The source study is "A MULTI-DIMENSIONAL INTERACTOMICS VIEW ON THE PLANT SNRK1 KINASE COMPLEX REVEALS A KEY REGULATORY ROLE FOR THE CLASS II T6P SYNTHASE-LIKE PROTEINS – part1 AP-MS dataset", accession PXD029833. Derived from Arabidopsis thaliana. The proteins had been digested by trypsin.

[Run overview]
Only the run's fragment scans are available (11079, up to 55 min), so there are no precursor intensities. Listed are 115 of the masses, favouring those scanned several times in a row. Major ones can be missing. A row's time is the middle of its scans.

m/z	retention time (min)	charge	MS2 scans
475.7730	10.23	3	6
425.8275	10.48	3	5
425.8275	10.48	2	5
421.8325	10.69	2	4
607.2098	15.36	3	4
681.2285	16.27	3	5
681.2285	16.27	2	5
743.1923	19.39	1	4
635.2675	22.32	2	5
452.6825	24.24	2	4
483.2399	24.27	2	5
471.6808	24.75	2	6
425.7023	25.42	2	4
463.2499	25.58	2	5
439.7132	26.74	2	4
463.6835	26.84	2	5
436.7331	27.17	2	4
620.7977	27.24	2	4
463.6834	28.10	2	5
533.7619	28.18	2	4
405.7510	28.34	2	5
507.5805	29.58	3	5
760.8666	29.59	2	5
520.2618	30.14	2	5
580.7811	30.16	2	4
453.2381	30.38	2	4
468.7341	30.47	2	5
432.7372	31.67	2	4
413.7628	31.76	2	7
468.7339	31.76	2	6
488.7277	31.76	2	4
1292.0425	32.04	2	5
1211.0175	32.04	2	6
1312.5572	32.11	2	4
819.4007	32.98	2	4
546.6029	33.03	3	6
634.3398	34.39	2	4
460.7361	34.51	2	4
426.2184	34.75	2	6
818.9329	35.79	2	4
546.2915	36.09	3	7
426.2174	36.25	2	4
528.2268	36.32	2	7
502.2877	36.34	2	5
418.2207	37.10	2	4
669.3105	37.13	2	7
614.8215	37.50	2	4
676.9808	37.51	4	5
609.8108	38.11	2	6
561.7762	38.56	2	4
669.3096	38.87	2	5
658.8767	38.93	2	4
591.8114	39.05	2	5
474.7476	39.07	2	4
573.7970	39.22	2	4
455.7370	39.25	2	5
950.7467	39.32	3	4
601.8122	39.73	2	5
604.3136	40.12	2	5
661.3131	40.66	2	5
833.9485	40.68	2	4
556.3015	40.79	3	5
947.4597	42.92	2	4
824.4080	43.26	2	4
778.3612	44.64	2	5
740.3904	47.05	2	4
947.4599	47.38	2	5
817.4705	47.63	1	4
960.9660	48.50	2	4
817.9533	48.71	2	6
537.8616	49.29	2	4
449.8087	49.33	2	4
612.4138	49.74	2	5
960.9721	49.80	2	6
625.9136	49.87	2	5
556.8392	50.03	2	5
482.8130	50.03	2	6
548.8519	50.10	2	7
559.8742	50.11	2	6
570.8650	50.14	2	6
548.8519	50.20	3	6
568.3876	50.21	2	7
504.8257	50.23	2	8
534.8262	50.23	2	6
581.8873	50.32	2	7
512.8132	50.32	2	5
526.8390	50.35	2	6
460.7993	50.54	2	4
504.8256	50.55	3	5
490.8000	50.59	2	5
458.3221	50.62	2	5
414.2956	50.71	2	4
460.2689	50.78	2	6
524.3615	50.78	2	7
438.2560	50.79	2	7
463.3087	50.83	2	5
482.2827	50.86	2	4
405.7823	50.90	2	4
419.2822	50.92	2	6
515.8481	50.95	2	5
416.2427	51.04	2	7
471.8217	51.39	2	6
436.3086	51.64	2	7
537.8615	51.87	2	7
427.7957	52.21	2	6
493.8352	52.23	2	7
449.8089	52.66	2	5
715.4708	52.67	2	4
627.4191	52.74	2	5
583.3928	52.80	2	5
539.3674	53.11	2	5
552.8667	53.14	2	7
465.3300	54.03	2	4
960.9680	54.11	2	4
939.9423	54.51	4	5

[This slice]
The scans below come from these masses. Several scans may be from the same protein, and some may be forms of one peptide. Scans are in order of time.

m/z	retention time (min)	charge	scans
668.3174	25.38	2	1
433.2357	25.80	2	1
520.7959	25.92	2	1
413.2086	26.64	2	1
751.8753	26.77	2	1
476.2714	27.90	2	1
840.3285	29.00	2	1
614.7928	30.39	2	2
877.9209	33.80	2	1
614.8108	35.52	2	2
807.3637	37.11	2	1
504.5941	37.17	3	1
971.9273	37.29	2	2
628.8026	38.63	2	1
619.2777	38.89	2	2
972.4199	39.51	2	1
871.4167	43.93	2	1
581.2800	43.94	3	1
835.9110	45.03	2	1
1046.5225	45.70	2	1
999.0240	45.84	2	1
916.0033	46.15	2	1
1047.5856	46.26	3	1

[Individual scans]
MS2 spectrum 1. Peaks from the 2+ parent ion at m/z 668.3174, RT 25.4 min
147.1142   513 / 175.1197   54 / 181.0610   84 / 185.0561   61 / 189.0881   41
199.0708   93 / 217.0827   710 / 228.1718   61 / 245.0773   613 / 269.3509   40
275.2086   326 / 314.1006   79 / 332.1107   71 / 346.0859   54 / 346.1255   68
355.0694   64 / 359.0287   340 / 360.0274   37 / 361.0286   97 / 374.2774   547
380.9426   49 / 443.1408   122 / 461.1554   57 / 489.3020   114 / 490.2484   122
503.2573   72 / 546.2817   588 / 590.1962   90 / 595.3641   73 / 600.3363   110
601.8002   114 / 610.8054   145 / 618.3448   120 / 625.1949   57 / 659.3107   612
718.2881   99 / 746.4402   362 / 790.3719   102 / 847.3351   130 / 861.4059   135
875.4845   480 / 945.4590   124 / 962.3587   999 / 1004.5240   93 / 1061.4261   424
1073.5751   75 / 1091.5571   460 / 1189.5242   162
Assigned peaks: y1 (147.11); y2 (275.21); y3 (374.28); y4 (489.30); y5 (618.34); y6 (746.44); y7 (875.48); y8 (1004.52); y9 (1091.56); y9^2+ (546.28); y10^2+ (610.81); b2 (245.08); b3 (332.11); b4 (461.16); b5 (590.20); b6 (718.29); b7 (847.34); b8 (962.36); b9 (1061.43); b10 (1189.52); y5-H2O (600.34); y10-H2O^2+ (601.80); b3-H2O (314.10); b4-H2O (443.14); a2 (217.08); precursor-H2O^2+ (659.31); internal-VK (228.17); internal-ESE (346.13)
Leading candidate: DESEEKEDVKK (near certain)

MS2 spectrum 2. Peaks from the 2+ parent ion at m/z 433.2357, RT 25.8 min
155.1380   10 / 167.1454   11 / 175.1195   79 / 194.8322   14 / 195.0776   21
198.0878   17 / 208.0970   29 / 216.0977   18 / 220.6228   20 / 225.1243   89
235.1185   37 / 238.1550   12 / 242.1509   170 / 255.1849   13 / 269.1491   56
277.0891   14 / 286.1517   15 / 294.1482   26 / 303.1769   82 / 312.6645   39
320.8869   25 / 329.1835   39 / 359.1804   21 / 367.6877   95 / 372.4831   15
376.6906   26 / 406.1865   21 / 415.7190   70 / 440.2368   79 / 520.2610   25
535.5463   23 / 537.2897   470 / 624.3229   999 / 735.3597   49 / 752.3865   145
Assigned peaks: y1 (175.12); y2 (303.18); y3 (440.24); y4 (537.29); y4^2+ (269.15); y5 (624.32); y5^2+ (312.66); y6 (752.39); y6^2+ (376.69); b2 (242.15); b3 (329.18); y2-NH3 (286.15); y4-NH3 (520.26); y6-NH3 (735.36); y6-H2O^2+ (367.69); b2-NH3 (225.12); internal-QS-H2O (198.09); internal-QS (216.10); internal-PH (235.12)
Leading candidate: LQSPHQR (near certain)

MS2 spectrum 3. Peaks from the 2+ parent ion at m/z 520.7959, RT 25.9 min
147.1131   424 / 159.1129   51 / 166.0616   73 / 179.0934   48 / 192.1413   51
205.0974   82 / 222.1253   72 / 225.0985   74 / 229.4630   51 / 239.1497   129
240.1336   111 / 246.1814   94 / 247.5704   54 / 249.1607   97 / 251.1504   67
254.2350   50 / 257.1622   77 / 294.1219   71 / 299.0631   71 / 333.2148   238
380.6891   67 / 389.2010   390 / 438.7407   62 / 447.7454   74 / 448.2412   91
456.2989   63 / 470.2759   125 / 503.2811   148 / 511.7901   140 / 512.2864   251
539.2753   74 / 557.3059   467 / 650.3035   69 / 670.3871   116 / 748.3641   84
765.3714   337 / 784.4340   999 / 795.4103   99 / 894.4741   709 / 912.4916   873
Assigned peaks: y1 (147.11); y2 (246.18); y3 (333.21); y4 (470.28); y5 (557.31); y6 (670.39); y7 (784.43); y8 (912.49); b2 (257.16); b7 (795.41); b8 (894.47); b8^2+ (447.75); y8-NH3^2+ (448.24); b2-H2O (239.15); b2-NH3 (240.13); b7-H2O^2+ (389.20); b8-H2O^2+ (438.74); precursor-H2O^2+ (511.79); precursor-NH3^2+ (512.29); internal-SH (225.10)
Leading candidate: KQNLSHSVK (near certain)

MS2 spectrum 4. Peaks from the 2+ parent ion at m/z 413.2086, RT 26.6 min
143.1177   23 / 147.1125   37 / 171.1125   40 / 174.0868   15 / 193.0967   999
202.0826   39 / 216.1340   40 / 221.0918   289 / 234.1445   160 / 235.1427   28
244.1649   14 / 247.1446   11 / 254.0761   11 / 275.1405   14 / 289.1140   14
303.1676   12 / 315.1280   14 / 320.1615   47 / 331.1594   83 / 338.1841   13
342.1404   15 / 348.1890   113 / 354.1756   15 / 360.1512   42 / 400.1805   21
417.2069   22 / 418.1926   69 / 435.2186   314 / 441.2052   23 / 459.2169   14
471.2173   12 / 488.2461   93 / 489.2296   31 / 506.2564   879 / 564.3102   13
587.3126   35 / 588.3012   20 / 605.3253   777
Assigned peaks: y1 (147.11); y2 (234.14); y3 (348.19); y4 (435.22); y5 (506.26); y6 (605.33); y6^2+ (303.17); b2 (221.09); b3 (320.16); y2-H2O (216.13); y3-NH3 (331.16); y4-H2O (417.21); y4-NH3 (418.19); y5-H2O (488.25); y5-NH3 (489.23); y6-H2O (587.31); y6-NH3 (588.30); a2 (193.10); internal-VA-CO (143.12); internal-VA (171.11); internal-SN-CO (174.09); internal-SN (202.08); internal-SNS (289.11); internal-ASNS (360.15)
Leading candidate: GYVASNSK (near certain)

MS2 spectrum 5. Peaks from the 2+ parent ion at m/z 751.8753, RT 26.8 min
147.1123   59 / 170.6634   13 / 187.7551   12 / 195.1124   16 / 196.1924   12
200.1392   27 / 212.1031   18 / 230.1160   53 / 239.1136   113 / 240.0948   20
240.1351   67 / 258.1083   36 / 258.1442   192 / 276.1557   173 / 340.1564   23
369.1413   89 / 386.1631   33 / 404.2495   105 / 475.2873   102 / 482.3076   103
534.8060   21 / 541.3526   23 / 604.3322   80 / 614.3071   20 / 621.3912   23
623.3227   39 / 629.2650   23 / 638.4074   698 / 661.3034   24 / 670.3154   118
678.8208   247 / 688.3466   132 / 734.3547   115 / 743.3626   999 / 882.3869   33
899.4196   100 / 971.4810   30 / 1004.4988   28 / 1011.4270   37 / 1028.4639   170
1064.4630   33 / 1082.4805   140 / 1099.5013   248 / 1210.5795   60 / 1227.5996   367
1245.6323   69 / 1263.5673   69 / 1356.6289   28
Assigned peaks: y1 (147.11); y2 (276.16); y3 (404.25); y4 (475.29); y5 (604.33); y8 (1004.50); y10 (1245.63); y10^2+ (623.32); b2 (258.11); b3 (386.16); b7 (899.42); b8 (1028.46); b9 (1099.50); b10 (1227.60); b10^2+ (614.31); b11 (1356.63); b11^2+ (678.82); y2-H2O (258.14); b2-H2O (240.09); b3-NH3 (369.14); b7-NH3 (882.39); b8-NH3 (1011.43); b9-NH3 (1082.48); b10-NH3 (1210.58); b11-NH3^2+ (670.32); a2 (230.12); precursor-NH3^2+ (743.36); internal-AK (200.14)
Leading candidate: QEQIERDEAKEK (near certain)

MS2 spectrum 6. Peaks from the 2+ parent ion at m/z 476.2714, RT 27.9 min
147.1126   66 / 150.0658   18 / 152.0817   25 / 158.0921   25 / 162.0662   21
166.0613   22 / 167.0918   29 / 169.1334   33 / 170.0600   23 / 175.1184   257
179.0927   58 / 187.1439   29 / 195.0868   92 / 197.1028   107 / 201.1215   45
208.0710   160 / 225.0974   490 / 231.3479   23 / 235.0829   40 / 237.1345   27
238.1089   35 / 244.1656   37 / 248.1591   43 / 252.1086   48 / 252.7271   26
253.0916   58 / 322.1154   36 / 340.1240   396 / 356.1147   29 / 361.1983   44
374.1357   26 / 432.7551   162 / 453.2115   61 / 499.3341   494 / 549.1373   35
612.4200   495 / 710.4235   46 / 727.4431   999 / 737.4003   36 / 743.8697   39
Assigned peaks: y1 (175.12); y4 (499.33); y5 (612.42); y6 (727.44); y7^2+ (432.76); b2 (225.10); b3 (340.12); b4 (453.21); y1-NH3 (158.09); y6-NH3 (710.42); b3-H2O (322.12); a2 (197.10); internal-HD (253.09)
Leading candidate: SHDLPVKR (near certain)

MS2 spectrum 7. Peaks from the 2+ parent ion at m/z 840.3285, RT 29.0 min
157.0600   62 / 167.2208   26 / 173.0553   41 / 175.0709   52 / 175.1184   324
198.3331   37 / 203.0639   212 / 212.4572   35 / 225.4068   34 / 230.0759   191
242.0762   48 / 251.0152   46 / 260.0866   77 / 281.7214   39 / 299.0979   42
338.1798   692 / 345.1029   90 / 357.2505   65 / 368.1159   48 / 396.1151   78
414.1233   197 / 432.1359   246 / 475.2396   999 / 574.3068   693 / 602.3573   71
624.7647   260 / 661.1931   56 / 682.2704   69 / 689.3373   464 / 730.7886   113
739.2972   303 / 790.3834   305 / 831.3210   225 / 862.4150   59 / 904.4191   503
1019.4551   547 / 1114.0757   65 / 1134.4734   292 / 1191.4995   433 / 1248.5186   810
Assigned peaks: y1 (175.12); y2 (338.18); y3 (475.24); y4 (574.31); y5 (689.34); y6 (790.38); y7 (904.42); y8 (1019.46); y9 (1134.47); y10 (1191.50); y11 (1248.52); y11^2+ (624.76); y12^2+ (682.27); y14^2+ (739.30); b2 (203.06); b3 (260.09); b5 (432.14); b8 (661.19); y14-NH3^2+ (730.79); b3-H2O (242.08); b4-H2O (299.10); b5-H2O (414.12); a2 (175.07); precursor-H2O^2+ (831.32); internal-DG (173.06); internal-DN (230.08); internal-DDN (345.10)
Leading candidate: SDGGDGGDDNTDVHYR (near certain)

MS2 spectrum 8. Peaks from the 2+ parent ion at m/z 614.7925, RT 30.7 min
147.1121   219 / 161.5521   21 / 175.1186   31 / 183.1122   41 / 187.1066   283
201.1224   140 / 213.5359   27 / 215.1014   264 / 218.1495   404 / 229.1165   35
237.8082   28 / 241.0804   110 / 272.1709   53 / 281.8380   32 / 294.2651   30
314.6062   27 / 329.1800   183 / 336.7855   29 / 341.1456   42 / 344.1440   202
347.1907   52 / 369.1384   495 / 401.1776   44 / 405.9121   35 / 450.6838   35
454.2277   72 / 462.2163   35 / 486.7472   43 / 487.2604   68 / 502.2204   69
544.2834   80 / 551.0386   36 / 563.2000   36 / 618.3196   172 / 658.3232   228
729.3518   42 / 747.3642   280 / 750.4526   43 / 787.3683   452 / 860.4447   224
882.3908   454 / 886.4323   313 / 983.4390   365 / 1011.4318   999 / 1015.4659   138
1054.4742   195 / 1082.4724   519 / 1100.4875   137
Assigned peaks: y1 (147.11); y2 (218.15); y3 (347.19); y4 (462.22); y5 (618.32); y6 (747.36); y7 (860.44); b2 (241.08); b3 (369.14); b7 (882.39); b8 (1011.43); b9 (1082.47); y2-NH3 (201.12); y3-H2O (329.18); y6-H2O (729.35); a3 (341.15); a8 (983.44); a9 (1054.47); internal-ERD (401.18)
Leading candidate: (pyro)-QEQIERDEAK (near certain)
Probable co-eluting peptide: DVEVENGGSAPR, charge 2, m/z 615.29; its peaks: y1 (175.12); b2 (215.10); y2 (272.17); b3 (344.14); y5 (487.26); y6 (544.28); y7 (658.32); y8 (787.37); y9 (886.43)

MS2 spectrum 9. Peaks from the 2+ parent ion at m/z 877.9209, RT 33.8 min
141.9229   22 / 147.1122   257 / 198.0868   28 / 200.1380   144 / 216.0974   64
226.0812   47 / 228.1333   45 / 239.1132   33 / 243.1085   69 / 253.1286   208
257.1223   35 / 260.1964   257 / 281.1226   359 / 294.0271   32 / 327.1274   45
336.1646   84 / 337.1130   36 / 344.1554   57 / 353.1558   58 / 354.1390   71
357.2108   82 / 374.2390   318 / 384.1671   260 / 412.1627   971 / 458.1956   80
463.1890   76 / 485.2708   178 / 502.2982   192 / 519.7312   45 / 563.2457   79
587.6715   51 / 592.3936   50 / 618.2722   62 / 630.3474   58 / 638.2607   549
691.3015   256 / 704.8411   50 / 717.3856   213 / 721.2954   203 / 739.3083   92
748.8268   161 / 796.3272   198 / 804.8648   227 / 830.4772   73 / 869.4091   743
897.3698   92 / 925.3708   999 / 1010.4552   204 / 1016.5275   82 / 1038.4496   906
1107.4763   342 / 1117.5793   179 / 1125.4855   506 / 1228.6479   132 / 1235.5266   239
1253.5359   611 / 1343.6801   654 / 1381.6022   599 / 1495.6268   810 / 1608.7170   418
Assigned peaks: y1 (147.11); y2 (260.20); y3 (374.24); y4 (502.30); y5 (630.35); y6 (717.39); y7 (830.48); y9 (1016.53); y10 (1117.58); y12 (1343.68); b2 (281.12); b3 (412.16); b5 (638.26); b6 (739.31); b7 (796.33); b8 (925.37); b8^2+ (463.19); b9 (1038.45); b9^2+ (519.73); b10 (1125.49); b10^2+ (563.25); b11 (1253.54); b12 (1381.60); b12^2+ (691.30); b13 (1495.63); b14 (1608.72); b14^2+ (804.86); y3-NH3 (357.21); y4-NH3 (485.27); b6-H2O (721.30); b10-H2O (1107.48); b11-H2O (1235.53); b11-H2O^2+ (618.27); a2 (253.13); a3 (384.17); a8 (897.37); a9 (1010.46); precursor-NH3^2+ (869.41); internal-SQ-H2O (198.09); internal-NI-CO (200.14); internal-SQ (216.10); internal-NI (228.13); internal-QN (243.11); internal-QQ (257.12); internal-SQQ (344.16); internal-SQQN (458.20)
Leading candidate: HE(me)MPETGELSQQNIK (very likely)

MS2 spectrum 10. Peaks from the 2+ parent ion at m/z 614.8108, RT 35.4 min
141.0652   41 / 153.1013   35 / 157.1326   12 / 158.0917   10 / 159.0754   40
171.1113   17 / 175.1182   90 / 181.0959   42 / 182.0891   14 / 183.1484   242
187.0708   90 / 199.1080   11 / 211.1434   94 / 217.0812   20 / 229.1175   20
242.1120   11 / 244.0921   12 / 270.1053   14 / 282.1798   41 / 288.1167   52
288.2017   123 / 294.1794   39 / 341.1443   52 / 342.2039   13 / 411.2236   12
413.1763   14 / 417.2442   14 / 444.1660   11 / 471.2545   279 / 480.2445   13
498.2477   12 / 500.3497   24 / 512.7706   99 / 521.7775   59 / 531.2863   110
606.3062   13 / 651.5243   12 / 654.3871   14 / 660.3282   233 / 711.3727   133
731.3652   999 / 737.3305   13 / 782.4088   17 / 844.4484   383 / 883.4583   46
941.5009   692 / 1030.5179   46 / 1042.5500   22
Assigned peaks: y1 (175.12); y2 (288.20); y3 (417.24); y4 (531.29); y5 (660.33); y6 (731.37); y7 (844.45); y8 (941.50); y8^2+ (471.25); y9 (1042.55); y9^2+ (521.78); b2 (187.07); b3 (288.12); y1-NH3 (158.09); y9-H2O^2+ (512.77); b3-H2O (270.11); b5-H2O (480.24); a2 (159.08); internal-TP-CO (171.11); internal-TP-H2O (181.10); internal-PI-CO (183.15); internal-TP (199.11); internal-PI (211.14); internal-DT (217.08); internal-EN (244.09); internal-PIA (282.18); internal-PIAE (411.22)
Leading candidate: ADTPIAENEIR (near certain)

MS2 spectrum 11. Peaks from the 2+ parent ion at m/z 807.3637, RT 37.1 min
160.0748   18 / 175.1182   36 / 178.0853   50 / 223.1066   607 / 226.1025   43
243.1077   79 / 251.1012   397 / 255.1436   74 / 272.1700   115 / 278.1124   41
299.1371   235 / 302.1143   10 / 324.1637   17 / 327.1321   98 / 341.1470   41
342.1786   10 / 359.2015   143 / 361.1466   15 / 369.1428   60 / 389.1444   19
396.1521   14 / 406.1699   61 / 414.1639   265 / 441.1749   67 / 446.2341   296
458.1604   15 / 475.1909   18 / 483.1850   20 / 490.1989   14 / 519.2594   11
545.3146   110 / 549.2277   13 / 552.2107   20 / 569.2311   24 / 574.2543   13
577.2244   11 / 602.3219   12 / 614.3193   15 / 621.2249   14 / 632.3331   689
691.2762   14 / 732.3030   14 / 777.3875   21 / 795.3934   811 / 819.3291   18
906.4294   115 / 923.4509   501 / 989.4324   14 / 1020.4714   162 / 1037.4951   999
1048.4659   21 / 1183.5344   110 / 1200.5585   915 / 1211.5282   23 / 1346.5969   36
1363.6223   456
Assigned peaks: y1 (175.12); y2 (272.17); y3 (359.20); y4 (446.23); y6 (632.33); y7 (795.39); y8 (923.45); y9 (1037.50); y10 (1200.56); y11 (1363.62); b2 (251.10); b3 (414.16); b4 (577.22); b6 (819.33); y2-NH3 (255.14); y3-NH3 (342.18); y6-H2O (614.32); y7-H2O (777.39); y8-NH3 (906.43); y9-NH3 (1020.47); y10-NH3 (1183.53); y11-NH3 (1346.60); b3-H2O (396.15); a2 (223.11); a4 (549.23); internal-NQ (243.11); internal-YN (278.11); internal-YY-CO (299.14); internal-YY (327.13); internal-YNQ (406.17); internal-YYN (441.17); internal-YYNQ (569.23)
Leading candidate: SYYYNQYSVSSPR (near certain)

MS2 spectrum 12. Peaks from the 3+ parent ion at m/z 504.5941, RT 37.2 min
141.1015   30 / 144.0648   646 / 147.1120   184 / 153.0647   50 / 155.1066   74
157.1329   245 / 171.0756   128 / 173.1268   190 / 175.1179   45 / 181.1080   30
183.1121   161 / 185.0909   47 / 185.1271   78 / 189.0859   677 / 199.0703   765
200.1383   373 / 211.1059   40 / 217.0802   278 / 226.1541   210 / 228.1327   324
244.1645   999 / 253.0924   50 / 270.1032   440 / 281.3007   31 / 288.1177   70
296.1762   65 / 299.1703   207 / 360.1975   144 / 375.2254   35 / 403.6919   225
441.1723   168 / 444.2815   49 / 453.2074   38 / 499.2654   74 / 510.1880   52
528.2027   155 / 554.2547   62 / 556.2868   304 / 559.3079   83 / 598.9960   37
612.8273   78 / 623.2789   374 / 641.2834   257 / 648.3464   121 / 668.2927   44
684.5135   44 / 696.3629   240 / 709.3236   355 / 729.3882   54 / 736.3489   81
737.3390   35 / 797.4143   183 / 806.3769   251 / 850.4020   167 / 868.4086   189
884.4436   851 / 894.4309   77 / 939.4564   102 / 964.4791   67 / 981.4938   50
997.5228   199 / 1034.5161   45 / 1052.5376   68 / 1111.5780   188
Assigned peaks: y1 (147.11); y2 (244.16); y4 (444.28); y5 (559.31); y6 (696.36); y7 (797.41); y8 (884.44); y9 (997.52); y9^2+ (499.27); y10 (1111.58); y10^2+ (556.29); y11^2+ (612.83); y12^2+ (648.35); b2 (217.08); b3 (288.12); y2-H2O (226.15); b2-H2O (199.07); b3-H2O (270.10); a2 (189.09); internal-AL-CO (157.13); internal-AL (185.13); internal-LN-CO (200.14); internal-LN (228.13); internal-HD (253.09); internal-ALN (299.17); internal-STHD (441.17); internal-HDSI (453.21)
Leading candidate: DTALNISTHDSIPK (near certain)

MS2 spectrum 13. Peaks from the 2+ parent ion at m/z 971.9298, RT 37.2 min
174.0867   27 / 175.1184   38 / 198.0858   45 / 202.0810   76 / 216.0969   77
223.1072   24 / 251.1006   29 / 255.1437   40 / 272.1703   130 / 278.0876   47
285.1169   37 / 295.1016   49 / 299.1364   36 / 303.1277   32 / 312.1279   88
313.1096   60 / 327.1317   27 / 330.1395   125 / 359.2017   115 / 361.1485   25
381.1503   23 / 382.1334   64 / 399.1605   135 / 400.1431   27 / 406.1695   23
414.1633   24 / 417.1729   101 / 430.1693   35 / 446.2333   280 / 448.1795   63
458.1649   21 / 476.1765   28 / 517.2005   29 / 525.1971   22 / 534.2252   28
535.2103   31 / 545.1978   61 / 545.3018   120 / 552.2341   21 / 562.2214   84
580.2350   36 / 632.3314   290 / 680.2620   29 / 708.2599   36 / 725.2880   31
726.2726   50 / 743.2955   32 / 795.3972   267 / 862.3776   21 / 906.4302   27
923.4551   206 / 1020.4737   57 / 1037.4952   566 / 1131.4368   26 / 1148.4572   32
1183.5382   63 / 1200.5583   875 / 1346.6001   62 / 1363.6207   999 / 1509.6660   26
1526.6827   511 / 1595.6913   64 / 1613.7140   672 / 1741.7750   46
Relative to scan 11, this peptide measures about 329.13 Da heavier. Recurring here: that scan's y3, y4, y6, y7, y8, y9, y10 and y11. Moved by the same mass: scan 11's b2 to 580.24 (b5 here), b3 to 743.30 (b6 here), b6 to 1148.46 (b9 here).
Assigned peaks: y1 (175.12); y2 (272.17); y3 (359.20); y4 (446.23); y5 (545.30); y6 (632.33); y7 (795.40); y8 (923.46); y9 (1037.50); y10 (1200.56); y11 (1363.62); y12 (1526.68); y13 (1613.71); y14 (1741.78); b2 (202.08); b3 (330.14); b4 (417.17); b5 (580.24); b6 (743.30); b9 (1148.46); y2-NH3 (255.14); y8-NH3 (906.43); y9-NH3 (1020.47); y10-NH3 (1183.54); y11-NH3 (1346.60); y12-NH3 (1509.67); y13-H2O (1595.69); y14-H2O^2+ (862.38); b3-H2O (312.13); b3-NH3 (313.11); b4-H2O (399.16); b4-NH3 (400.14); b5-H2O (562.22); b6-H2O (725.29); b6-NH3 (726.27); b9-NH3 (1131.44); a2 (174.09); a5 (552.23); internal-SQ-H2O (198.09); internal-SQ (216.10); internal-SY-CO (223.11); internal-SY (251.10); internal-SQS-H2O (285.12); internal-YY-CO (299.14); internal-SQS (303.13); internal-YY (327.13); internal-YNQ (406.17); internal-SYY (414.16)
Leading candidate: NSQSYYYNQYSVSSPR (near certain)

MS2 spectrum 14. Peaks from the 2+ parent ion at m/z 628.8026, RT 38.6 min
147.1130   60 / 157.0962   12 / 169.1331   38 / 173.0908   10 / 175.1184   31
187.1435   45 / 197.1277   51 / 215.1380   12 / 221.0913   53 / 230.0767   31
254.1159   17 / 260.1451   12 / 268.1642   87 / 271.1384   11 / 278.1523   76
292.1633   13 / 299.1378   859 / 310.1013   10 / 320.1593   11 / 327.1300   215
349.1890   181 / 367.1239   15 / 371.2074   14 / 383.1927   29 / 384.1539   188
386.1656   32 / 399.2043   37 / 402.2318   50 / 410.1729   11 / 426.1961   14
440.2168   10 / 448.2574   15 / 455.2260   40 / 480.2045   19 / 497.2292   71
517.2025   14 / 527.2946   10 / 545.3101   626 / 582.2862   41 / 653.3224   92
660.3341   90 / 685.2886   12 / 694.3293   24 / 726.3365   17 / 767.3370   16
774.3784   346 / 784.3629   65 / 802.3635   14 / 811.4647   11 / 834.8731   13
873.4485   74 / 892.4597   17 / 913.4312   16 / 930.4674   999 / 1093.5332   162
Assigned peaks: y1 (147.11); y2 (278.15); y3 (349.19); y4 (448.26); y5 (545.31); y6 (660.33); y7 (774.38); y8 (873.45); y9 (930.47); y10 (1093.53); b2 (327.13); b3 (384.15); a2 (299.14); internal-GV (157.10); internal-PV-CO (169.13); internal-PV (197.13); internal-YG (221.09); internal-ND (230.08); internal-PVA (268.16); internal-GVN (271.14); internal-YGV (320.16); internal-DPVA (383.19); internal-GVND (386.17); internal-PVAM (399.20); internal-VNDP (426.20)
Leading candidate: YYGVNDPVAMK (near certain)

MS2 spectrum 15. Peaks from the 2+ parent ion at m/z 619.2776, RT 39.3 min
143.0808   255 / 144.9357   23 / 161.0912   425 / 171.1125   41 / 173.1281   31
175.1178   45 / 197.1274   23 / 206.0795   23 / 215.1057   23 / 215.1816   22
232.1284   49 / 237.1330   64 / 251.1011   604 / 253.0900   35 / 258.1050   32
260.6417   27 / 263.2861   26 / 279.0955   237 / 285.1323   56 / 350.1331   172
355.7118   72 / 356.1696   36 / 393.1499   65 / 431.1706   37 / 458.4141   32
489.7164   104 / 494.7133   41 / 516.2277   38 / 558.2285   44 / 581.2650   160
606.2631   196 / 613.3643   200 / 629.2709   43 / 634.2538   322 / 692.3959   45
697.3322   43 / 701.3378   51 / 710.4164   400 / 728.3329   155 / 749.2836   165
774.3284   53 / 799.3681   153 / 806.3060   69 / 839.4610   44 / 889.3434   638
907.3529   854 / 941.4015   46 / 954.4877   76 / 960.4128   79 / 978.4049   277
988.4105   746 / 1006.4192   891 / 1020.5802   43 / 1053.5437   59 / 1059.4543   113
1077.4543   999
Assigned peaks: y2 (161.09); y3 (232.13); b2 (279.10); b3 (350.13); b5 (634.25); b6 (749.28); b7 (806.31); b8 (907.35); b9 (1006.42); b10 (1077.45); y2-H2O (143.08); b8-H2O (889.34); b9-H2O (988.41); b9-H2O^2+ (494.71); b10-H2O (1059.45); a2 (251.10); a5 (606.26); internal-VA (171.11); internal-HN(deam) (253.09); internal-FH (285.13); internal-AFH (356.17)
Leading candidate: DYAFHN(deam)GTVAAA (near certain)

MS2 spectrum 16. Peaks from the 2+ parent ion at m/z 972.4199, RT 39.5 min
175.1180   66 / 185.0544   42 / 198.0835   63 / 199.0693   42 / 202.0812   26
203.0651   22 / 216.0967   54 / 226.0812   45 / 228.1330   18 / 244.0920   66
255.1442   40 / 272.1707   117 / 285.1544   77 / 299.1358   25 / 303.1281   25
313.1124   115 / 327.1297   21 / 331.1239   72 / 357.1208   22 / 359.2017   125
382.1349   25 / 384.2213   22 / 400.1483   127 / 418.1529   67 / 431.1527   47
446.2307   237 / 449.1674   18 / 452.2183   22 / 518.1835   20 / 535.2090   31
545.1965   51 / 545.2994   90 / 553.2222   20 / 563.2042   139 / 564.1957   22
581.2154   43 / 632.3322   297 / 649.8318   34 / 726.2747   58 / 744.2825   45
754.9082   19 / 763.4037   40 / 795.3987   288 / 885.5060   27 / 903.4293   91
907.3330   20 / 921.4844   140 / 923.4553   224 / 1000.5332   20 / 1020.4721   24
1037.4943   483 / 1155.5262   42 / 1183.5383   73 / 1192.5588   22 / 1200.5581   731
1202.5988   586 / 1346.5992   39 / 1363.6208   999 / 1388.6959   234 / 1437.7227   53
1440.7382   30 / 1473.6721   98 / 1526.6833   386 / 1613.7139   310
Relative to scan 13, the neutral mass is about 0.98 Da heavier. Recurring here: that scan's y6, y7, y8, y9, y10, y11, y12 and y13. Shifted by that mass: that scan's b2 to 203.07, b3 to 331.12, b4 to 418.15, b5 to 581.22, b6 to 744.28.
Assigned peaks: y1 (175.12); y2 (272.17); y3 (359.20); y4 (446.23); y5 (545.30); y6 (632.33); y7 (795.40); y8 (923.46); y9 (1037.49); y10 (1200.56); y11 (1363.62); y12 (1526.68); y13 (1613.71); b2 (203.07); b3 (331.12); b4 (418.15); b5 (581.22); b6 (744.28); b7 (907.33); y2-NH3 (255.14); y9-NH3 (1020.47); y10-NH3 (1183.54); y11-NH3 (1346.60); b2-H2O (185.05); b3-H2O (313.11); b4-H2O (400.15); b5-H2O (563.20); b5-NH3 (564.20); b6-H2O (726.27); a3 (303.13); a5 (553.22); internal-SQ (216.10); internal-YY-CO (299.14); internal-YY (327.13)
Leading candidate: N(deam)SQSYYYNQYSVSSPR (near certain)

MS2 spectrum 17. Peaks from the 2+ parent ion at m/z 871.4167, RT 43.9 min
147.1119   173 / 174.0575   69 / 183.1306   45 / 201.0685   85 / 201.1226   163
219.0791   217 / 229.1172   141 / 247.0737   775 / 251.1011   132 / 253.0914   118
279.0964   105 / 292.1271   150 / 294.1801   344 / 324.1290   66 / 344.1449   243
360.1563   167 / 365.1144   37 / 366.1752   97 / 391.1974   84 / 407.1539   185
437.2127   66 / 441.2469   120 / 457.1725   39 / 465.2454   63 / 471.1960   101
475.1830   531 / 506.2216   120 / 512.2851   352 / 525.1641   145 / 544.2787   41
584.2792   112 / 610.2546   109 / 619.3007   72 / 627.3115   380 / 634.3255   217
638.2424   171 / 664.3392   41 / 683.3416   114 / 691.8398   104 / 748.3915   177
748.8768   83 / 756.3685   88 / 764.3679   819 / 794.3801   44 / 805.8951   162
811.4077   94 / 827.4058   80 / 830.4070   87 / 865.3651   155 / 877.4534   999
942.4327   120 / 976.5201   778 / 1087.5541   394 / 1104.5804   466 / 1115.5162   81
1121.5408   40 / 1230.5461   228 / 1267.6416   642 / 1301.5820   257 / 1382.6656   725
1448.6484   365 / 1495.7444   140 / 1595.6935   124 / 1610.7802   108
Assigned peaks: y1 (147.11); y2 (294.18); y3 (441.25); y4 (512.29); y5 (627.31); y6 (764.37); y7 (877.45); y8 (976.52); y9 (1104.58); y10 (1267.64); y10^2+ (634.33); y11 (1382.67); y11^2+ (691.84); y12 (1495.74); y13 (1610.78); y13^2+ (805.90); b2 (247.07); b3 (360.16); b4 (475.18); b5 (638.24); b7 (865.37); b9 (1115.52); b10 (1230.55); b11 (1301.58); b12 (1448.65); b13 (1595.69); y9-NH3 (1087.55); y9-NH3^2+ (544.28); b4-H2O (457.17); a2 (219.08); a5 (610.25); internal-DI-CO (201.12); internal-DI (229.12); internal-DY-CO (251.10); internal-HD (253.09); internal-DY (279.10); internal-YQ (292.13); internal-HDA (324.13); internal-DID (344.14); internal-LHD (366.18); internal-YQV (391.20); internal-DYQ (407.15); internal-LHDA (437.21); internal-VLHD (465.25); internal-HDAF (471.20); internal-DYQV (506.22)
Leading candidate: MDIDYQVLHDAFFK (near certain)

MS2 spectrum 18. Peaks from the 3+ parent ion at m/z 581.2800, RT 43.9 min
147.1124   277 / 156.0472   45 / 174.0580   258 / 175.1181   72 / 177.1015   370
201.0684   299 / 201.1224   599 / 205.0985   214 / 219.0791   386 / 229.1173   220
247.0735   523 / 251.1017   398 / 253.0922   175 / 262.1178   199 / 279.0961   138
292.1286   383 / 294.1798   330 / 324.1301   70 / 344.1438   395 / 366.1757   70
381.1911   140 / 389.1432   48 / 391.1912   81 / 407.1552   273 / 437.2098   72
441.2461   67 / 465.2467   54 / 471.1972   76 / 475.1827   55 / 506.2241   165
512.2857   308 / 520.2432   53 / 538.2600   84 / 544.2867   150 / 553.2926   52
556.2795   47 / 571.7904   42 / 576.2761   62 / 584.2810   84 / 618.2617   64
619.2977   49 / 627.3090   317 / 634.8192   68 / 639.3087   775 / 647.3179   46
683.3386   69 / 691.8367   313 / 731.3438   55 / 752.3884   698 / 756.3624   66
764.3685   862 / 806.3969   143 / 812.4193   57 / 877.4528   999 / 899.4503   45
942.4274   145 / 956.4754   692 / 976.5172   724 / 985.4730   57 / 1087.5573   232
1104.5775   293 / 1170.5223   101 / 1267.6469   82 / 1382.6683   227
The same neutral mass as scan 17, at another charge and at about the same time. Recurring here: that scan's y5, y6, y7, y8, y9, y10, y11 and y11^2+.
Assigned peaks: y1 (147.11); y2 (294.18); y3 (441.25); y4 (512.29); y5 (627.31); y6 (764.37); y7 (877.45); y8 (976.52); y9 (1104.58); y10 (1267.65); y11 (1382.67); y11^2+ (691.84); b2 (247.07); b4 (475.18); y9-NH3 (1087.56); a2 (219.08); internal-DI-CO (201.12); internal-DI (229.12); internal-DY-CO (251.10); internal-HD (253.09); internal-DY (279.10); internal-YQ (292.13); internal-HDA (324.13); internal-DID (344.14); internal-LHD (366.18); internal-DYQ (407.16); internal-LHDA (437.21); internal-VLHD (465.25); internal-HDAF (471.20); internal-DYQV (506.22)
Leading candidate: MDIDYQVLHDAFFK (near certain)

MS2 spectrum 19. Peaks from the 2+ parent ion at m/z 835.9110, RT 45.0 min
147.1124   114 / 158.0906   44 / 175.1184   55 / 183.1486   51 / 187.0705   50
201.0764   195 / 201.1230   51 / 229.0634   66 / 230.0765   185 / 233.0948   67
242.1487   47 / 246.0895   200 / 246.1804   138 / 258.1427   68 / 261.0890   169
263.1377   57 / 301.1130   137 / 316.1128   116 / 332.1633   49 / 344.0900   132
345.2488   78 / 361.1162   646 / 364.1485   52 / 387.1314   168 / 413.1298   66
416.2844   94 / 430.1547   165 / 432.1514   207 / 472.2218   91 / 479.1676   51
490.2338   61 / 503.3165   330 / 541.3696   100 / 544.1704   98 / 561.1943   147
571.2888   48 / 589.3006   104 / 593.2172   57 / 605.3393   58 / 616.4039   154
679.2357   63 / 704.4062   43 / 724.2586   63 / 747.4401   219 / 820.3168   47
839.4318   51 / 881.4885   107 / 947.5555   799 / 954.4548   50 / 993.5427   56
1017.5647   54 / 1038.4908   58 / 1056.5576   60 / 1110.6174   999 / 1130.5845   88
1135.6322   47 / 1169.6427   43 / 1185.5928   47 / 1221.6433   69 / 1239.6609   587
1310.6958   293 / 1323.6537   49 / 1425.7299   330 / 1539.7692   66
Assigned peaks: y1 (147.11); y2 (246.18); y3 (345.25); y4 (416.28); y5 (503.32); y6 (616.40); y7 (747.44); y9 (947.56); y10 (1110.62); y11 (1239.66); y12 (1310.70); y13 (1425.73); y14 (1539.77); b2 (246.09); b3 (361.12); b4 (432.15); b5 (561.19); b6 (724.26); y11-H2O (1221.64); b2-NH3 (229.06); b3-NH3 (344.09); b5-NH3 (544.17); b7-NH3 (820.32); internal-DA (187.07); internal-LS (201.12); internal-ND (230.08); internal-SAV (258.14); internal-NDA (301.11); internal-DAE (316.11); internal-LSM (332.16); internal-AEY (364.15); internal-NDAE (430.15)
Leading candidate: MNDAEYLSMISAVVK (near certain)

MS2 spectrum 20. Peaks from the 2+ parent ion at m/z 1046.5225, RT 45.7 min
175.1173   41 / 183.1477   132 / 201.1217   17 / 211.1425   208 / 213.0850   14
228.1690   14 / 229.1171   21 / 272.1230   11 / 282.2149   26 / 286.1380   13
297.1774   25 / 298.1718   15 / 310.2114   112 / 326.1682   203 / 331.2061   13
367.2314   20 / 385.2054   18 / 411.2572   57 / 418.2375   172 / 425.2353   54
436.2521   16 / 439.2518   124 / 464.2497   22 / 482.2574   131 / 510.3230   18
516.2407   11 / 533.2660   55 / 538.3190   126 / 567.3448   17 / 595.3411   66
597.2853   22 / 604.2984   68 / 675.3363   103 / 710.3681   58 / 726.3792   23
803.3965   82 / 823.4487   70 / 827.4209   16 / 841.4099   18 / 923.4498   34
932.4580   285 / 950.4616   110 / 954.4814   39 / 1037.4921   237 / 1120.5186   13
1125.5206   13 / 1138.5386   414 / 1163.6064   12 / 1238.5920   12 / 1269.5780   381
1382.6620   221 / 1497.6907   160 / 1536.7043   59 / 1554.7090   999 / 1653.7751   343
Assigned peaks: y1 (175.12); y3 (331.21); y4 (418.24); y5 (533.27); y6 (604.30); y7 (675.34); y8 (803.40); y9 (950.46); y10 (1037.49); y11 (1138.54); y12 (1269.58); y13 (1382.66); y14 (1497.69); y15 (1554.71); y16 (1653.78); y18^2+ (932.46); b2 (229.12); b3 (326.17); b4 (439.25); b5 (538.32); b6 (595.34); b7 (710.37); b8 (823.45); b9 (954.48); y5-NH3 (516.24); y11-H2O (1120.52); y15-H2O (1536.70); y18-H2O^2+ (923.45); a2 (201.12); a3 (298.17); a4 (411.26); a5 (510.32); a6 (567.34); internal-PL-CO (183.15); internal-PL (211.14); internal-DP (213.09); internal-VGD (272.12); internal-GDL (286.14); internal-PLV (310.21); internal-PLVG (367.23); internal-LVGD (385.21); internal-DPLV (425.24); internal-PLVGD (482.26)
Leading candidate: IDPLVGDLMTSFQAADSGVR (near certain)

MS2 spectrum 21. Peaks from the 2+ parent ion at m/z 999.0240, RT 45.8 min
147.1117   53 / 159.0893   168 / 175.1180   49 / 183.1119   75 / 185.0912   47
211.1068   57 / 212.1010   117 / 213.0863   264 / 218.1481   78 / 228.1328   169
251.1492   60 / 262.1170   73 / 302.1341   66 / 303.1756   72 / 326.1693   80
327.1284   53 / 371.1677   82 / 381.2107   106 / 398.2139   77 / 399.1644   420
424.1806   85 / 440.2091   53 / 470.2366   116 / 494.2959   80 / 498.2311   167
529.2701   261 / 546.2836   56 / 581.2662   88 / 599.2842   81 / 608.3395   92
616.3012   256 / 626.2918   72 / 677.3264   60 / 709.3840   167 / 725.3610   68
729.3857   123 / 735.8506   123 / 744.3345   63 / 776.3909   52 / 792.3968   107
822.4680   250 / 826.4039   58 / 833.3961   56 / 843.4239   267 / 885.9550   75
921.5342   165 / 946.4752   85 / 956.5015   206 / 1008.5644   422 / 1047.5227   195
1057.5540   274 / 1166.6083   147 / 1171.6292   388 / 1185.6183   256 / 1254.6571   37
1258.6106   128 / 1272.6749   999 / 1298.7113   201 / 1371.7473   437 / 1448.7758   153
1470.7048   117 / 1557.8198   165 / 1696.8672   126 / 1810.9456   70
Assigned peaks: y1 (147.11); y2 (218.15); y3 (381.21); y4 (494.30); y5 (608.34); y6 (709.38); y7 (822.47); y8 (921.53); y9 (1008.56); y10 (1171.63); y11 (1272.67); y12 (1371.75); y13 (1557.82); b2 (228.13); b4 (440.21); b5 (626.29); b6 (725.36); b7 (826.40); y11-H2O (1254.66); b2-NH3 (211.11); internal-PD-CO (185.09); internal-NP (212.10); internal-PD (213.09); internal-NPD (327.13); internal-PDW (399.16); internal-PDWV (498.23); imm W (159.09)
Leading candidate: LNPDWVTYSVLTNLYAK (near certain)

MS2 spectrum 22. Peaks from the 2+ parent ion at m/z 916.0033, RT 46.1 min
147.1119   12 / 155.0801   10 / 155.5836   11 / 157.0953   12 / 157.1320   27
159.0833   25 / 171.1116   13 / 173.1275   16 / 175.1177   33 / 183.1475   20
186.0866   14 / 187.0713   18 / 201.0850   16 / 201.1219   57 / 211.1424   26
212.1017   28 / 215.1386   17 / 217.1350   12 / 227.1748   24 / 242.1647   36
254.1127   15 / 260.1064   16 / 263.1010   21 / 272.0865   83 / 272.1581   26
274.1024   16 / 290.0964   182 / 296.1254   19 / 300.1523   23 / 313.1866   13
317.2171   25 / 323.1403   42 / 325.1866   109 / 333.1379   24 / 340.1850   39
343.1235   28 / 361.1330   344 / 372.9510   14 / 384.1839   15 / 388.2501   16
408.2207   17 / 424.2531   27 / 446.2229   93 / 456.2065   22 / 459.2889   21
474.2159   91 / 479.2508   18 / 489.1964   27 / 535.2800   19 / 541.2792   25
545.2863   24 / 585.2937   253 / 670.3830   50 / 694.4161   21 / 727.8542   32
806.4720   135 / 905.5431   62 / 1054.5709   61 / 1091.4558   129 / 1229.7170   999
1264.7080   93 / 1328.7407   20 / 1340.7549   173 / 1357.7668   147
Assigned peaks: y1 (147.11); y3 (317.22); y4 (388.25); y5 (459.29); y8 (806.47); y9 (905.54); y12 (1229.72); y13 (1357.77); b3 (290.10); b4 (361.13); b5 (474.22); y13-NH3 (1340.75); y13-H2O^2+ (670.38); b3-H2O (272.09); b4-H2O (343.12); b5-H2O (456.21); a4 (333.14); a5 (446.22); internal-GL (171.11); internal-DA (187.07); internal-PN (212.10); internal-SDA (274.10); internal-DAI (300.15); internal-AIQ (313.19); internal-PNL (325.19); internal-PNLV (424.25)
Leading candidate: SSDAIQPNLVSFIAAGLK (near certain)

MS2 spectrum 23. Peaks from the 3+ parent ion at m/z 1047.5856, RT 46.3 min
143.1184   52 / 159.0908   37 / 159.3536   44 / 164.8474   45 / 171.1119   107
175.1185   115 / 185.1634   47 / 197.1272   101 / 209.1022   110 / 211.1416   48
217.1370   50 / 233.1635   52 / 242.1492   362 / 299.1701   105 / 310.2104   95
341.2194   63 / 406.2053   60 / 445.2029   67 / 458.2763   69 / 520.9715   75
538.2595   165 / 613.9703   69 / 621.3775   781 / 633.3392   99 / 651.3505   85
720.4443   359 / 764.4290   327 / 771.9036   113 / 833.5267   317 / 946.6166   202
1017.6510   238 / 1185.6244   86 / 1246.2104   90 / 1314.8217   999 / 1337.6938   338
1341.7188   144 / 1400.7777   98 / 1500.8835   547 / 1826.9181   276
Assigned peaks: y1 (175.12); y5 (621.38); y6 (720.44); y7 (833.53); y8 (946.62); y9 (1017.65); y12 (1314.82); y14 (1500.88); b2 (209.10); b5 (538.26); b6 (651.35); b7 (764.43); b17 (1826.92); b6-H2O (633.34); internal-VP (197.13); internal-PI (211.14); internal-LQ (242.15); internal-LVP (310.21)
Leading candidate: HALDTLLQTTFVNSVDAPSLALLVPIVHR (very likely)

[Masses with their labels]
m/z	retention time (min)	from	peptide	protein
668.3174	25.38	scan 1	DESEEKEDVKK	Proline-rich spliceosome-associated (PSP) family protein (A0A1P8B4Y6)
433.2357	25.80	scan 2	LQSPHQR	ILA
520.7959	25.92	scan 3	KQNLSHSVK	FLZ1
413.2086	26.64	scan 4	GYVASNSK	A1
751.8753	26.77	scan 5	QEQIERDEAKEK	FLZ1
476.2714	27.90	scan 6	SHDLPVKR	At2g40430
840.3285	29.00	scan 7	SDGGDGGDDNTDVHYR	Tetratricopeptide repeat (TPR)-like superfamily protein (F4K464)
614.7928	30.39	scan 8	(pyro)-QEQIERDEAK	FLZ1
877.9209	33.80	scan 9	HE(me)MPETGELSQQNIK	At1g07360 (or a close relative)
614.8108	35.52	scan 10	ADTPIAENEIR	DNA/RNA-binding protein Alba-like domain-containing protein (A0A654EDD5)
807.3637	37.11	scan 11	SYYYNQYSVSSPR	FLZ1
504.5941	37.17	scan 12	DTALNISTHDSIPK	At1g07360 (or a close relative)
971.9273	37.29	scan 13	NSQSYYYNQYSVSSPR	FLZ1
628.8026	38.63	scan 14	YYGVNDPVAMK	At1g07360
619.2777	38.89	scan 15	DYAFHN(deam)GTVAAA	FLZ1
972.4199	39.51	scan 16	N(deam)SQSYYYNQYSVSSPR	FLZ1
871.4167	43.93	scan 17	MDIDYQVLHDAFFK	Proline-rich spliceosome-associated (PSP) family protein (A0A1P8B4Y6)
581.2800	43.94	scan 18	MDIDYQVLHDAFFK	Proline-rich spliceosome-associated (PSP) family protein (A0A1P8B4Y6)
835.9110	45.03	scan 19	MNDAEYLSMISAVVK	At4g02820
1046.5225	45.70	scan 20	IDPLVGDLMTSFQAADSGVR	ILA
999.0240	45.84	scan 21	LNPDWVTYSVLTNLYAK	At4g02820
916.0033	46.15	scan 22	SSDAIQPNLVSFIAAGLK	a variant or close relative of ILA
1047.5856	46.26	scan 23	HALDTLLQTTFVNSVDAPSLALLVPIVHR	ILA

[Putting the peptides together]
- Scans 1, 17 and 18: 2 peptides of Proline-rich spliceosome-associated (PSP) family protein (At4g21660, A0A1P8B4Y6). These scans cover residues 120-130 and 361-374 of its 678 residues.
- Scans 2, 20, 22 and 23: 4 peptides of Protein ILITYHIA (ILA, F4I893) or of its close relatives.
- Scans 3, 5, 8, 11, 13, 15 and 16: 6 peptides of FCS-Like Zinc finger 1 (FLZ1, Q9FGQ9). These scans cover residues 63-78, 130-150 and 166-177 of its 177 residues.
- Scans 9, 12 and 14: 3 peptides of Zinc finger CCCH domain-containing protein 4 (At1g07360, Q9LNV5). These scans cover residues 97-110, 181-195 and 198-208 of its 481 residues. 2 of the peptides could also come from a close relative.
- Scans 19 and 21: 2 peptides of Pentatricopeptide repeat-containing protein At4g02820, mitochondrial (At4g02820, Q9SY07). These scans cover residues 262-278 and 334-348 of its 532 residues.